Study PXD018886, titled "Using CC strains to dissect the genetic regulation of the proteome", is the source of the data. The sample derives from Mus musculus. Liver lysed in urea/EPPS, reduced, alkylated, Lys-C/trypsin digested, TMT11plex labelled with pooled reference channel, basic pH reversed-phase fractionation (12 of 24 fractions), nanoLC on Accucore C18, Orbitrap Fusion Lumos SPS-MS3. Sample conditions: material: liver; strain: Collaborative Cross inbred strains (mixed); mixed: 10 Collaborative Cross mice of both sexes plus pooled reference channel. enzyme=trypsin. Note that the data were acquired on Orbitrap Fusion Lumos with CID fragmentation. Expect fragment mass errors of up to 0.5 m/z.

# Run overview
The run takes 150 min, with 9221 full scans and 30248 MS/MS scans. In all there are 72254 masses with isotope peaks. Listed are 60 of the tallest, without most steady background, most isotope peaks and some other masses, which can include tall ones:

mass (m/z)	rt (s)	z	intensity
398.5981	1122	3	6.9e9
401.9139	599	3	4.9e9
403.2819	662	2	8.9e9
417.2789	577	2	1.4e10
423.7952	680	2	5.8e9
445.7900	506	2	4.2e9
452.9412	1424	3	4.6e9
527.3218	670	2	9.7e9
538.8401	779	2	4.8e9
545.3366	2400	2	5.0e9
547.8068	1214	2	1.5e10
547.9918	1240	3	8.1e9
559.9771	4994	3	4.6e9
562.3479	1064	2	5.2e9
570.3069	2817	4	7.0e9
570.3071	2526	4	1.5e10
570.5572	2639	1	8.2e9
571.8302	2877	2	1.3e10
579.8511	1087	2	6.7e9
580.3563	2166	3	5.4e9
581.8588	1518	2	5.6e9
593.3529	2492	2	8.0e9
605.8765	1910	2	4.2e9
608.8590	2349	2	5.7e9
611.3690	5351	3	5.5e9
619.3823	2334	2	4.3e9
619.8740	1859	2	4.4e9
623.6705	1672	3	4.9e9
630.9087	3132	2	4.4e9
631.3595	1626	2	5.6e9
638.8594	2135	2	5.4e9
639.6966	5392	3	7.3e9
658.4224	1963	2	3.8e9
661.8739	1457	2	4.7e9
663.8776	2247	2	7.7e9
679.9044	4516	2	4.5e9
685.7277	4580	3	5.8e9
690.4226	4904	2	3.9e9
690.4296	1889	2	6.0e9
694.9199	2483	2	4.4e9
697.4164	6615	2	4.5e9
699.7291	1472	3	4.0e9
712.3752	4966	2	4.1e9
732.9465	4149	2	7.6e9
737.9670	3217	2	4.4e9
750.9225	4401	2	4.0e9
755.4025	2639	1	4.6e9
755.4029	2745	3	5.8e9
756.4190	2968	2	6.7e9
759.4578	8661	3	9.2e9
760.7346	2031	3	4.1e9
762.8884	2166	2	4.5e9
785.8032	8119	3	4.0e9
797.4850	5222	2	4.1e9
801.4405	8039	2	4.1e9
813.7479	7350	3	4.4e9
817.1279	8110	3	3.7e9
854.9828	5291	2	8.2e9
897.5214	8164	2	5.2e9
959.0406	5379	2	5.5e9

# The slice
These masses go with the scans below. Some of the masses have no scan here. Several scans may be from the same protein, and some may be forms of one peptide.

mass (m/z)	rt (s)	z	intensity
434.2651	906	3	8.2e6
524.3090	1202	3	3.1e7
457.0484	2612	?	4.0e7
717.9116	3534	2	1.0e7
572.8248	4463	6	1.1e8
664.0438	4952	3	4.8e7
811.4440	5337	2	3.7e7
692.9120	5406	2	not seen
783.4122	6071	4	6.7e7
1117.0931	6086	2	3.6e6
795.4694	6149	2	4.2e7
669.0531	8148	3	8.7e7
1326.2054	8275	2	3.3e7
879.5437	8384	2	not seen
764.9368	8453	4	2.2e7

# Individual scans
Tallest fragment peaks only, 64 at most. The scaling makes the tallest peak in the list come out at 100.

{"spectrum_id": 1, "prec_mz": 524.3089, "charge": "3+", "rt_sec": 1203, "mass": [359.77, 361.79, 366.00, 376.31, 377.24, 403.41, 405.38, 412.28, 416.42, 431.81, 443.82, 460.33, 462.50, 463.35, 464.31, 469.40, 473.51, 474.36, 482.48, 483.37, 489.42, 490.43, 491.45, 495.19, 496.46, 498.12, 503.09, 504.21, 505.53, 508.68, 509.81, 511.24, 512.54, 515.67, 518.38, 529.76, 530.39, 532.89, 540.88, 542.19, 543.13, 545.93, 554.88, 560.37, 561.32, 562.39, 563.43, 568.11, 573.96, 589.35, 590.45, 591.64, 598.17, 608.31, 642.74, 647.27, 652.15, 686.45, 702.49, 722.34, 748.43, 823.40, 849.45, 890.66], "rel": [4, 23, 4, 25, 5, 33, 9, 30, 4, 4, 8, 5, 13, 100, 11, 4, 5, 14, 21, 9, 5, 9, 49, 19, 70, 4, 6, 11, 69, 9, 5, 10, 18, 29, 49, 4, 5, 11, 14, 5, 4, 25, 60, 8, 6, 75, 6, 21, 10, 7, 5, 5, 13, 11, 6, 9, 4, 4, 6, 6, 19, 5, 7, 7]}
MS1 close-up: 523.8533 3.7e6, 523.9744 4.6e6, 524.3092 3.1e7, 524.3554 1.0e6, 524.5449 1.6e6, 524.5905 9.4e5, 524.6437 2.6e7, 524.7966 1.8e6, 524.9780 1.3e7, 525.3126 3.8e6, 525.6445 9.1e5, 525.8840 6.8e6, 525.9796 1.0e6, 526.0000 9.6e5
Sequences that fit:
1. (+229.16)-QHINTWVSK(+229.16) (99%)
Source protein: Leukocyte elastase inhibitor (Serpinb9, O08797)
Assigned peaks: 376.31 -> y1 +K(+229.16) | 463.35 -> y2 +S | 562.39 -> y3 +V | 748.43 -> y4 +W | 849.45 -> y5 +T | 482.48 -> y6++ +N | 495.19 -> b2 +(+229.16)-QH | 608.31 -> b3 +I | 722.34 -> b4 +N | 361.79 -> b4++ | 823.40 -> b5 +T | 412.28 -> b5++ | 505.53 -> b6++ +W | 554.88 -> b7++ +V | 403.41 -> b5-H2O++ | 496.46 -> b6-H2O++ | 545.93 -> b7-H2O++ | 518.38 -> parent-H2O+++ | 377.24 -> y1 iso1 | 464.31 -> y2 iso1 | 563.43 -> y3 iso1

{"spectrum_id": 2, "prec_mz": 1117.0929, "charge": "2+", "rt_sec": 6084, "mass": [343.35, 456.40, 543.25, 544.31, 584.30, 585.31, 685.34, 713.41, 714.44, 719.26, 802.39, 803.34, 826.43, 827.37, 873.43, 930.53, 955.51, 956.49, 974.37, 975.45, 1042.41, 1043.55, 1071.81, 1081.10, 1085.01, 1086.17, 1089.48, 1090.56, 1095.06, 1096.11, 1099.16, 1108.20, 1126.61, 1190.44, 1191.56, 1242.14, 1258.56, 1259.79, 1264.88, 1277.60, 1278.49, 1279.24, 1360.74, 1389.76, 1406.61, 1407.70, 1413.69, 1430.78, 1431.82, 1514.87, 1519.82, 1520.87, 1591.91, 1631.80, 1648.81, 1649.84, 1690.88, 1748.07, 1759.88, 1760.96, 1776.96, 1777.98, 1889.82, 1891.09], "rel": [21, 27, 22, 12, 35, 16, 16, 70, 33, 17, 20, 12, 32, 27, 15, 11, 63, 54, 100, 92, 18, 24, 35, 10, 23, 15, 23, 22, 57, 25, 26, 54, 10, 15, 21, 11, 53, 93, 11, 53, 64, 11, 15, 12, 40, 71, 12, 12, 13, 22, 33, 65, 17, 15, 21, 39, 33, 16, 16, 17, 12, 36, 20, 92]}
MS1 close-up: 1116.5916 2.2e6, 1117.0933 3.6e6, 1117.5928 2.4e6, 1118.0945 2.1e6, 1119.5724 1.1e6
Sequences that fit:
1. (+229.16)-ILQEIESTDTAC(+57.02)VGPTLR selected as M+1 (80%)
2. (+229.16)-ILQ(+0.98)EIESTDTAC(+57.02)VGPTLR (15%)
The extra dalton could be deamidation or an isotope peak.
Source protein: Exocyst complex component 6 (Exoc6, Q8R313)
Assigned peaks (best match): 543.25 -> y5 | 802.39 -> y7 +C(+57.02)V | 873.43 -> y8 +A | 974.37 -> y9 +T | 1089.48 -> y10 +D | 1190.44 -> y11 +T | 1277.60 -> y12 +S | 1406.61 -> y13 +E | 1519.82 -> y14 +I | 1648.81 -> y15 +E | 1776.96 -> y16 +Q | 1889.82 -> y17 +L | 343.35 -> b1 +(+229.16)-I | 456.40 -> b2 +L | 584.30 -> b3 +Q | 713.41 -> b4 +E | 826.43 -> b5 +I | 955.51 -> b6 +E | 1042.41 -> b7 +S | 1258.56 -> b9 +TD | 1430.78 -> b11 +TA | 1631.80 -> y15-NH3 | 1126.61 -> b8-NH3 | 1413.69 -> b11-NH3 | 685.34 -> a4 | 585.31 -> b3 iso1 | 714.44 -> b4 iso1 | 803.34 -> y7 iso1 | 1431.82 -> b11 iso1

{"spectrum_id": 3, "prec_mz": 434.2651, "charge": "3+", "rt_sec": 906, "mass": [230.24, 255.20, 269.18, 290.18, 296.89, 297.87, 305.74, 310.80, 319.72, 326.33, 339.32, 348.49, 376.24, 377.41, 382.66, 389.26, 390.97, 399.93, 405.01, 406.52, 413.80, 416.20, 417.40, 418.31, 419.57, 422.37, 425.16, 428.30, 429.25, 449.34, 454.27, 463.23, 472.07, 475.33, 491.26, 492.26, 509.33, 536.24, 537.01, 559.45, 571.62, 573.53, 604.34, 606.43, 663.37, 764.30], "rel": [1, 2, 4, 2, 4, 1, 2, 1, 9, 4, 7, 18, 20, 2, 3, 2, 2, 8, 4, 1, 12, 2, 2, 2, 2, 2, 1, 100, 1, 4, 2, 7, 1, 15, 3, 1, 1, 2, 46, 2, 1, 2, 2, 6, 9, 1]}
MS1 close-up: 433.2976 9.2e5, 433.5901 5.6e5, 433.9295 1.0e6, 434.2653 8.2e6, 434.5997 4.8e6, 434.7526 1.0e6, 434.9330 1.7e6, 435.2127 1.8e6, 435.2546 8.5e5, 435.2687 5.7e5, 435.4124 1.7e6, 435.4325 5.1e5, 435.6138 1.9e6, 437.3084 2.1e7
Sequences that fit:
1. (+229.16)-IGHTGMVK(+229.16) (99%)
Source protein: Ankyrin-1 (Ank1, Q02357)
Assigned peaks: 376.24 -> y1 +K(+229.16) | 475.33 -> y2 +V | 606.43 -> y3 +M | 663.37 -> y4 +G | 382.66 -> y5++ +T | 269.18 -> b3++ +(+229.16)-IGH | 319.72 -> b4++ +T | 348.49 -> b5++ +G | 413.80 -> b6++ +M | 463.23 -> b7++ +V | 339.32 -> b5-H2O++ | 428.30 -> parent-H2O+++ | 377.41 -> y1 iso1

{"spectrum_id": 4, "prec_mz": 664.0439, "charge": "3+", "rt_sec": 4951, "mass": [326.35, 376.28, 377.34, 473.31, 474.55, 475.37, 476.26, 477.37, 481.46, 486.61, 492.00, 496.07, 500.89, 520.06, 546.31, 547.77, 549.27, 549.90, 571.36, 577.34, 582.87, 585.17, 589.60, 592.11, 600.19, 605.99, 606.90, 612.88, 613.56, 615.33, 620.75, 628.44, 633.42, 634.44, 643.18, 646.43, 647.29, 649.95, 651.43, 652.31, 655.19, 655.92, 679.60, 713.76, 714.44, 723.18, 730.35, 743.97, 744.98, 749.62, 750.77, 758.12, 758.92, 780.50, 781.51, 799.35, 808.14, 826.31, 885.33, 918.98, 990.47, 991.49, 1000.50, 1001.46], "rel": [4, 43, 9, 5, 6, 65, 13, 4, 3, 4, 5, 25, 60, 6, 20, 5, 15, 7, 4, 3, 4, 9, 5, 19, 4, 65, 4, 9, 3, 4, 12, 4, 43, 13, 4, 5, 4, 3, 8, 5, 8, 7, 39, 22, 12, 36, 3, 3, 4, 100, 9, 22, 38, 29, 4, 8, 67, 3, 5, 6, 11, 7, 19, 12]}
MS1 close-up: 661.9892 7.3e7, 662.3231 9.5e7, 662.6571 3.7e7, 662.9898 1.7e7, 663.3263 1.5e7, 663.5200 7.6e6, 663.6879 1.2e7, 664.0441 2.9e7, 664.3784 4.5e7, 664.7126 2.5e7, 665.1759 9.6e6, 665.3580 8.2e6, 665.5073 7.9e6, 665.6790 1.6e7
Sequences that fit:
1. (+229.16)-NHAVSFDPLFSAVK(+229.16) (99%)
Source protein: N-acetylated-alpha-linked acidic dipeptidase 2 (Naalad2, Q9CZR2)
Assigned peaks: 376.28 -> y1 +K(+229.16) | 475.37 -> y2 +V | 546.31 -> y3 +A | 633.42 -> y4 +S | 780.50 -> y5 +F | 496.07 -> y7++ +PL | 651.43 -> b4 | 1000.50 -> b7 +SFD | 500.89 -> b7++ | 549.27 -> b8++ +P | 605.99 -> b9++ +L | 679.60 -> b10++ +F | 723.18 -> b11++ +S | 808.14 -> b13++ +AV | 749.62 -> b12-H2O++ | 377.34 -> y1 iso1 | 476.26 -> y2 iso1 | 634.44 -> y4 iso1 | 781.51 -> y5 iso1 | 1001.46 -> b7 iso1

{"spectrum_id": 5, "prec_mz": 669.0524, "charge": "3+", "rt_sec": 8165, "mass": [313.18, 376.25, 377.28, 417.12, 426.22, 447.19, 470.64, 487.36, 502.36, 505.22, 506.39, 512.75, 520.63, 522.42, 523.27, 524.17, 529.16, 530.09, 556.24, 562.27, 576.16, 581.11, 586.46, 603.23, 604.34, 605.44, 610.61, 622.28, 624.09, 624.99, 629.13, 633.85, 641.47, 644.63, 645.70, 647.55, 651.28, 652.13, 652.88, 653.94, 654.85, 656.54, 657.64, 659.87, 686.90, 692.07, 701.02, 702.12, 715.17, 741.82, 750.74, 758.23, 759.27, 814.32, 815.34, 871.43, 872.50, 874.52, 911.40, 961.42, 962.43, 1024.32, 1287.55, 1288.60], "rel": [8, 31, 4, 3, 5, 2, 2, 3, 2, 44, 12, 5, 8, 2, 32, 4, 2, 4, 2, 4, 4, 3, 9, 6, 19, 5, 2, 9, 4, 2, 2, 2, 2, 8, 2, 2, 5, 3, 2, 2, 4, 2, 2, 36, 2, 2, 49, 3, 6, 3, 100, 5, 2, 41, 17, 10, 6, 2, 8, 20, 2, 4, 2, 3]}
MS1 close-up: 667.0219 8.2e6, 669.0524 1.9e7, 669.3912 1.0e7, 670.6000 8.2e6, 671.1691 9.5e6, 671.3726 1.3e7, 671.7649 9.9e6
Sequences that fit:
1. (+229.16)-WQTLLSVDDLVEK(+229.16) selected as M+1 (90%)
2. (+229.16)-M(+15.99)EVVEAAAQLQTLK(+229.16) (5%)
The fragments do not clearly separate these candidates.
Source protein: N-acetylglucosamine-6-sulfatase (Gns, Q8BFR4)
Assigned peaks (best match): 376.25 -> y1 +K(+229.16) | 505.22 -> y2 +E | 604.34 -> y3 +V | 624.09 -> y9++ | 758.23 -> b4 | 871.43 -> b5 +L | 529.16 -> b7++ +SV | 1287.55 -> b9 +DD | 644.63 -> b9++ | 701.02 -> b10++ +L | 750.74 -> b11++ +V | 487.36 -> y2-H2O | 586.46 -> y3-H2O or b8++ | 377.28 -> y1 iso1 | 506.39 -> y2 iso1 | 605.44 -> y3 iso1 | 759.27 -> b4 iso1 | 872.50 -> b5 iso1

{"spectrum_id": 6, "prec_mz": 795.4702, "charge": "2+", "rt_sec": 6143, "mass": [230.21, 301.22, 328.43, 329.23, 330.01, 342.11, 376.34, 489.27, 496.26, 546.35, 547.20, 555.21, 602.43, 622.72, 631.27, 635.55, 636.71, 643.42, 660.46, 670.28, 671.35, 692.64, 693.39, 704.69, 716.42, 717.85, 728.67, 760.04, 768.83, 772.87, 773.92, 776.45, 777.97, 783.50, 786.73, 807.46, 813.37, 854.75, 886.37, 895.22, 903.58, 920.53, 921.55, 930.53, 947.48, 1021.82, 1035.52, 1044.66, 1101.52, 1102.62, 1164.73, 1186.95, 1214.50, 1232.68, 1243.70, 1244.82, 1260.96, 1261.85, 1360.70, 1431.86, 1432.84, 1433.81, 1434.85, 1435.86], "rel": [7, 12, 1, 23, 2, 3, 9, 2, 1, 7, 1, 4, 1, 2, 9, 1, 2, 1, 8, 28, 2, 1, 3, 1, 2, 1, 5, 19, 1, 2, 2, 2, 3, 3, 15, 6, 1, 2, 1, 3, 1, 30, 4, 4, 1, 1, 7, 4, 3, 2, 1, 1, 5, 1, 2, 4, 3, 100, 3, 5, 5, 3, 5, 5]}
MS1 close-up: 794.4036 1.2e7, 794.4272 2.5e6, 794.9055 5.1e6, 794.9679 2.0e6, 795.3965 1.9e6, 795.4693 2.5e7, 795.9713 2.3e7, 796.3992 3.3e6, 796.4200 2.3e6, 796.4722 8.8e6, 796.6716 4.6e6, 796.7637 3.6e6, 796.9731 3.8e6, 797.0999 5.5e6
Sequences that fit:
1. (+229.16)-VPEDLFNGLK(+229.16) (99%)
Source protein: Tetratricopeptide repeat protein 1 (Ttc1, Q91Z38)
Assigned peaks: 376.34 -> y1 +K(+229.16) | 546.35 -> y3 +GL | 660.46 -> y4 +N | 807.46 -> y5 +F | 920.53 -> y6 +L | 1035.52 -> y7 +D | 1261.85 -> y9 +PE | 631.27 -> y9++ | 329.23 -> b1 +(+229.16)-V | 555.21 -> b3 +PE | 670.28 -> b4 +D | 783.50 -> b5 +L | 930.53 -> b6 +F | 1044.66 -> b7 +N | 1101.52 -> b8 +G | 1214.50 -> b9 +L | 1243.70 -> y9-H2O | 301.22 -> a1 | 786.73 -> parent-H2O++ | 547.20 -> y3 iso1 | 671.35 -> b4 iso1 | 921.55 -> y6 iso1 | 1102.62 -> b8 iso1

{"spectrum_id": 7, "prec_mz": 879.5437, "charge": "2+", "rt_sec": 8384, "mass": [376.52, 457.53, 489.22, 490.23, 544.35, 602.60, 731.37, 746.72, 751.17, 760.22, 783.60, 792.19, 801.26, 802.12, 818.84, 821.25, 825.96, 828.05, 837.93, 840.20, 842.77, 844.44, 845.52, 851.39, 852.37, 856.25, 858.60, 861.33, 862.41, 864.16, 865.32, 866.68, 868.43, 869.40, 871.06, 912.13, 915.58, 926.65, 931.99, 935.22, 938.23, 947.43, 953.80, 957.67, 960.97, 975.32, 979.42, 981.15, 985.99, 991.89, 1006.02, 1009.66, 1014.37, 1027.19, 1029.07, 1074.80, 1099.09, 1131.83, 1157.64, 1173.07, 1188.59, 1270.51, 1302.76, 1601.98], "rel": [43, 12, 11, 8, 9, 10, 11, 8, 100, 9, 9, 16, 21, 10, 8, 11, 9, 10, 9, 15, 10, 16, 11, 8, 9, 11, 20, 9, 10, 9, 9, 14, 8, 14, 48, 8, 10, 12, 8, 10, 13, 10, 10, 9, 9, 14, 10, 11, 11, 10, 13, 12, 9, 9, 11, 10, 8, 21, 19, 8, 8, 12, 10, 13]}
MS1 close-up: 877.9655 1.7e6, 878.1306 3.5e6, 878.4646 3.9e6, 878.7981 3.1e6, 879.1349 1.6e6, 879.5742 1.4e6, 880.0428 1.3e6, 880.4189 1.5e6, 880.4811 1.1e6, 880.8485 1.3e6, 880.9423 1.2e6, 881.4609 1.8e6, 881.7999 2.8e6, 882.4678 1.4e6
Sequences that fit:
1. (+229.16)-NLSQEIIELLK(+229.16) (99%)
Source protein: Small subunit processome component 20 homolog (Utp20, Q5XG71)
Assigned peaks: 376.52 -> y1 +K(+229.16) | 489.22 -> y2 +L | 731.37 -> y4 +EL | 844.44 -> y5 +I | 957.67 -> y6 +I | 544.35 -> b3 +(+229.16)-NLS | 801.26 -> b5 +QE | 802.12 -> b5 iso1 | 845.52 -> y5 iso1

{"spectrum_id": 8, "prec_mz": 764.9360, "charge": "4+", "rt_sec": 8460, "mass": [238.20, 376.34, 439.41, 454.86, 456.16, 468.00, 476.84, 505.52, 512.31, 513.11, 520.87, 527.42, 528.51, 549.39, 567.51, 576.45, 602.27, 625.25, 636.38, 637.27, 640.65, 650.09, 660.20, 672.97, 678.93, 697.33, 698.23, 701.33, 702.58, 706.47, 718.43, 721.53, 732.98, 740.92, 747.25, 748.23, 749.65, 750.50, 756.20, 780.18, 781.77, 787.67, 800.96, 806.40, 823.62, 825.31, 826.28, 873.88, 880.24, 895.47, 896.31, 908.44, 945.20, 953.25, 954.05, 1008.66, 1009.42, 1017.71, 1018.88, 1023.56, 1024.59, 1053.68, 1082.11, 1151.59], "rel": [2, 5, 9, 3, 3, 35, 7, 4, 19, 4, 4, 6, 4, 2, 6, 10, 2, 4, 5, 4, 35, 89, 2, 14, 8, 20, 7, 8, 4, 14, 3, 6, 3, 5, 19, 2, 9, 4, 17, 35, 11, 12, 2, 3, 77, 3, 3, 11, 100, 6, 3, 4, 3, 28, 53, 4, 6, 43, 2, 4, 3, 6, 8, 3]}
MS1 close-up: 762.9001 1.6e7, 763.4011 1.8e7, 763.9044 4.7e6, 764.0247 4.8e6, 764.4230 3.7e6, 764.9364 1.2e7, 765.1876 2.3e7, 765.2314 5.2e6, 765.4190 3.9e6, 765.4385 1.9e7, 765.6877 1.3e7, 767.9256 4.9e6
Sequences that fit:
1. (+229.16)-IIALGPTGAQFLSPVIVEIPHFASHGR (99%)
Source protein: Ankyrin-1 (Ank1, Q02357)
Assigned peaks: 908.44 -> y8 | 780.18 -> y14++ | 823.62 -> y15++ +S | 880.24 -> y16++ +L | 953.25 -> y17++ +F | 1017.71 -> y18++ +Q | 678.93 -> y18+++ | 787.67 -> y22+++ | 640.65 -> b4 | 697.33 -> b5 +G | 1023.56 -> b9 | 512.31 -> b9++ | 1151.59 -> b10 +Q | 650.09 -> b11++ +F | 706.47 -> b12++ +L | 672.97 -> y18-H2O+++ or y12-H2O++ | 698.23 -> b5 iso1 | 1024.59 -> b9 iso1

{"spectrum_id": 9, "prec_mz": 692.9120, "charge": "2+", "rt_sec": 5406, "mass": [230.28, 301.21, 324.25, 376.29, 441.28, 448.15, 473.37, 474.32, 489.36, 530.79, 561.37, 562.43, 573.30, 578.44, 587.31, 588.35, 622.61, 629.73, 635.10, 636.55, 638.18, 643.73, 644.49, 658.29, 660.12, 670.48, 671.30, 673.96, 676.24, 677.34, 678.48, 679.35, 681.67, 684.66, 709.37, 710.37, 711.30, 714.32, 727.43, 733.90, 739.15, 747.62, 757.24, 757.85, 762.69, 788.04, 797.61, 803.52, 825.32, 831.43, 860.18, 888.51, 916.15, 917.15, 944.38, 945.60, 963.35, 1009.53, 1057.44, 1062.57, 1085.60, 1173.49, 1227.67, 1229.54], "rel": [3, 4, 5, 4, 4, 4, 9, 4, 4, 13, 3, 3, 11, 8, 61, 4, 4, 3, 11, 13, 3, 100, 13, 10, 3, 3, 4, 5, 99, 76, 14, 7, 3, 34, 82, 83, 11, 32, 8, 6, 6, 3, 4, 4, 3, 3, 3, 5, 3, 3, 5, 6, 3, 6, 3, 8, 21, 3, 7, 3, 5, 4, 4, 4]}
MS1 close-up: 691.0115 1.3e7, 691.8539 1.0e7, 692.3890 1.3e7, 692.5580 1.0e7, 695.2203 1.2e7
Sequences that fit:
1. (+229.16)-AFIDPLGLPGR (75%)
2. none of these (25%)
Source protein: N-acetylated-alpha-linked acidic dipeptidase 2 (Naalad2, Q9CZR2) (or a close relative), if the peptide is right
Assigned peaks: 709.37 -> y7 | 301.21 -> b1 +(+229.16)-A | 448.15 -> b2 +F | 561.37 -> b3 +I | 676.24 -> b4 +D | 658.29 -> b4-H2O

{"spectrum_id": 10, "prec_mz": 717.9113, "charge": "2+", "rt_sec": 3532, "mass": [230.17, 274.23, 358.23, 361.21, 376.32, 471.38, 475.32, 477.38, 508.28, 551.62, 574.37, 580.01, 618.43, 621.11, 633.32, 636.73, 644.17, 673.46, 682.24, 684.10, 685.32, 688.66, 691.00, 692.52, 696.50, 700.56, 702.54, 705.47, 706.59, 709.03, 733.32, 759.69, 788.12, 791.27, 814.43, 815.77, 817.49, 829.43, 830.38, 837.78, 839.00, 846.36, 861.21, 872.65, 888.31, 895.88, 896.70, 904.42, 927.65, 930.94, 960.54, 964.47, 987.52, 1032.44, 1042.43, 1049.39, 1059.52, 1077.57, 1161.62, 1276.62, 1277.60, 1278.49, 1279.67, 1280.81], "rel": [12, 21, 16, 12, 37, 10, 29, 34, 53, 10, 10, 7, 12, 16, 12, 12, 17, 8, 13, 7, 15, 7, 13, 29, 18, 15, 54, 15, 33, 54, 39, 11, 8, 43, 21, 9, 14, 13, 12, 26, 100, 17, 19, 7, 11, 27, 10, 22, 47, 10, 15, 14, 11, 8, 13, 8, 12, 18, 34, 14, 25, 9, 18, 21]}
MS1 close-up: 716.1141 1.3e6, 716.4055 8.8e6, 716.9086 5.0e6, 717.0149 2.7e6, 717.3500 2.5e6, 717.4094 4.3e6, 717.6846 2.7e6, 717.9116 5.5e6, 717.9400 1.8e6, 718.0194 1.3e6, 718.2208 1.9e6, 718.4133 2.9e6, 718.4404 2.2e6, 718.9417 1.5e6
Sequences that fit:
1. (+229.16)-YDIAVIQEVR (99%)
Source protein: Deoxyribonuclease-1 (Dnase1, P49183)
Assigned peaks: 274.23 -> y2 +VR | 644.17 -> y5 +IQE | 814.43 -> y7 +AV | 927.65 -> y8 +I | 1042.43 -> y9 +D | 508.28 -> b2 +(+229.16)-YD | 621.11 -> b3 +I | 692.52 -> b4 +A | 791.27 -> b5 +V | 904.42 -> b6 +I | 1032.44 -> b7 +Q | 1161.62 -> b8 +E | 709.03 -> parent-H2O++

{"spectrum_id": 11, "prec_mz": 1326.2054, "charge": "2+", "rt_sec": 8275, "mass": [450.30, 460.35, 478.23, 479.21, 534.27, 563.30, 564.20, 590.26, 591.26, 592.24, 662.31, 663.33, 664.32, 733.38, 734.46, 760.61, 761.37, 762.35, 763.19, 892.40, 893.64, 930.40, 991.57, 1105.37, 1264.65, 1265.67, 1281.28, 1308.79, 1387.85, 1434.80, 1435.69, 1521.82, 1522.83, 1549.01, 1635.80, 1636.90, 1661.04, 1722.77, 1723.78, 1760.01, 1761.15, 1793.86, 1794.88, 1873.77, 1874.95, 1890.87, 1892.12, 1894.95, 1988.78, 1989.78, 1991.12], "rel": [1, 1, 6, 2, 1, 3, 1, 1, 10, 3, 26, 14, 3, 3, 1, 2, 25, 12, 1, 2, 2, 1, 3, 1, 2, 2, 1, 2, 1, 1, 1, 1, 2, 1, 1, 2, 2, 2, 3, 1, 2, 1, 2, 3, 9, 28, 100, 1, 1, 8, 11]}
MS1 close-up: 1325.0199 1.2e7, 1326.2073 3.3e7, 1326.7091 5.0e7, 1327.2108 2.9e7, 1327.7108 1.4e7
Sequences that fit:
1. (+229.16)-TFIAVPASNSGLC(+57.02)IVNDELFVR (99%)
Source protein: Nuclear RNA export factor 1 (Nxf1, Q99JX7)
Assigned peaks: 534.27 -> y4 | 663.33 -> y5 +E | 892.40 -> y7 +ND | 991.57 -> y8 +V | 1264.65 -> y10 +C(+57.02)I | 1722.77 -> y15 | 1890.87 -> y17 +PA | 478.23 -> b2 +(+229.16)-TF | 591.26 -> b3 +I | 662.31 -> b4 +A | 761.37 -> b5 +V | 563.30 -> a3 | 733.38 -> a5 | 479.21 -> b2 iso1 | 592.24 -> b3 iso1 | 664.32 -> y5 iso1 | 762.35 -> b5 iso1

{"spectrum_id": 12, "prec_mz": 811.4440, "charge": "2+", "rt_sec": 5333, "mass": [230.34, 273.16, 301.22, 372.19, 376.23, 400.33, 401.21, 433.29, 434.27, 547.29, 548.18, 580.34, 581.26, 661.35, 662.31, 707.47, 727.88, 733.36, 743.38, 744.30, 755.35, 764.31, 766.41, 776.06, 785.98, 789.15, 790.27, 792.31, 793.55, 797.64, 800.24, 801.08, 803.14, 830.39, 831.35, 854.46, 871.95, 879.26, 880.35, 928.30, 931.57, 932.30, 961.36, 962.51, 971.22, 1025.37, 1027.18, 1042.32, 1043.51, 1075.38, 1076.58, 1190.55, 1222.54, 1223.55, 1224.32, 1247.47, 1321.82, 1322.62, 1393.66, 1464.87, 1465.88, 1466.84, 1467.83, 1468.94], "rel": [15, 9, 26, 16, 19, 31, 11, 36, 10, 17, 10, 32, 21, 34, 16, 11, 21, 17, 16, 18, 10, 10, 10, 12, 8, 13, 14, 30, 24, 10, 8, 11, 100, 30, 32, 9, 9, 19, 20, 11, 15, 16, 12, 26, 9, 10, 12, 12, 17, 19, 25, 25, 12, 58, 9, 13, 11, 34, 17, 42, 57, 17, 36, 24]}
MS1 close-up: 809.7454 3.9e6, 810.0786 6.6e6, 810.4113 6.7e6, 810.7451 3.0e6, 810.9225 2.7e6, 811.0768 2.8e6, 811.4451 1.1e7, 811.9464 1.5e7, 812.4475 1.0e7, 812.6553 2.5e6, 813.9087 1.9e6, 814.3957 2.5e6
Sequences that fit:
1. (+229.16)-AVFNMSYFGK(+229.16) (99%)
Source protein: Sarcosine dehydrogenase, mitochondrial (Sardh, Q99LB7)
Assigned peaks: 376.23 -> y1 +K(+229.16) | 433.29 -> y2 +G | 580.34 -> y3 +F | 743.38 -> y4 +Y | 830.39 -> y5 +S | 961.36 -> y6 +M | 1075.38 -> y7 +N | 1222.54 -> y8 +F | 301.22 -> b1 +(+229.16)-A | 400.33 -> b2 +V | 547.29 -> b3 +F | 661.35 -> b4 +N | 792.31 -> b5 +M | 1025.37 -> b7-NH3 | 273.16 -> a1 | 372.19 -> a2 | 401.21 -> b2 iso1 | 434.27 -> y2 iso1 | 662.31 -> b4 iso1

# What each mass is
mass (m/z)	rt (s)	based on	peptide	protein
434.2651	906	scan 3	(+229.16)-IGHTGMVK(+229.16)	Ank1
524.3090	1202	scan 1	(+229.16)-QHINTWVSK(+229.16)	Serpinb9
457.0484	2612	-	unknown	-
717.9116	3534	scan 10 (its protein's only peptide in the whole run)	(+229.16)-YDIAVIQEVR	Dnase1 (rests on one peptide)
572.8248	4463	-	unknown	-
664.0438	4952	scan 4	(+229.16)-NHAVSFDPLFSAVK(+229.16)	Naalad2
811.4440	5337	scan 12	(+229.16)-AVFNMSYFGK(+229.16)	Sardh
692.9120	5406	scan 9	(+229.16)-AFIDPLGLPGR (uncertain)	Naalad2 (or a close relative), if the peptide is right
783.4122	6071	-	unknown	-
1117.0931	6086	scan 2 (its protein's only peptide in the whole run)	(+229.16)-ILQEIESTDTAC(+57.02)VGPTLR selected as M+1 (uncertain)	Exoc6 (rests on one peptide)
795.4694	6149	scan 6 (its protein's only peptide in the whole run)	(+229.16)-VPEDLFNGLK(+229.16)	Ttc1 (rests on one peptide)
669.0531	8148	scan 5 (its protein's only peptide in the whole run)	(+229.16)-WQTLLSVDDLVEK(+229.16) selected as M+1	Gns (rests on one peptide)
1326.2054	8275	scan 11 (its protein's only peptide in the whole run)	(+229.16)-TFIAVPASNSGLC(+57.02)IVNDELFVR	Nxf1 (rests on one peptide)
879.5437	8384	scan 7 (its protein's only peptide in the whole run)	(+229.16)-NLSQEIIELLK(+229.16)	Utp20 (rests on one peptide)
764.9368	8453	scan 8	(+229.16)-IIALGPTGAQFLSPVIVEIPHFASHGR	Ank1

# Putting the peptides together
- Scans 3 and 8: 2 peptides of Ankyrin-1 (Ank1, Q02357). These scans cover residues 476-483 and 971-997 of its 1862 residues.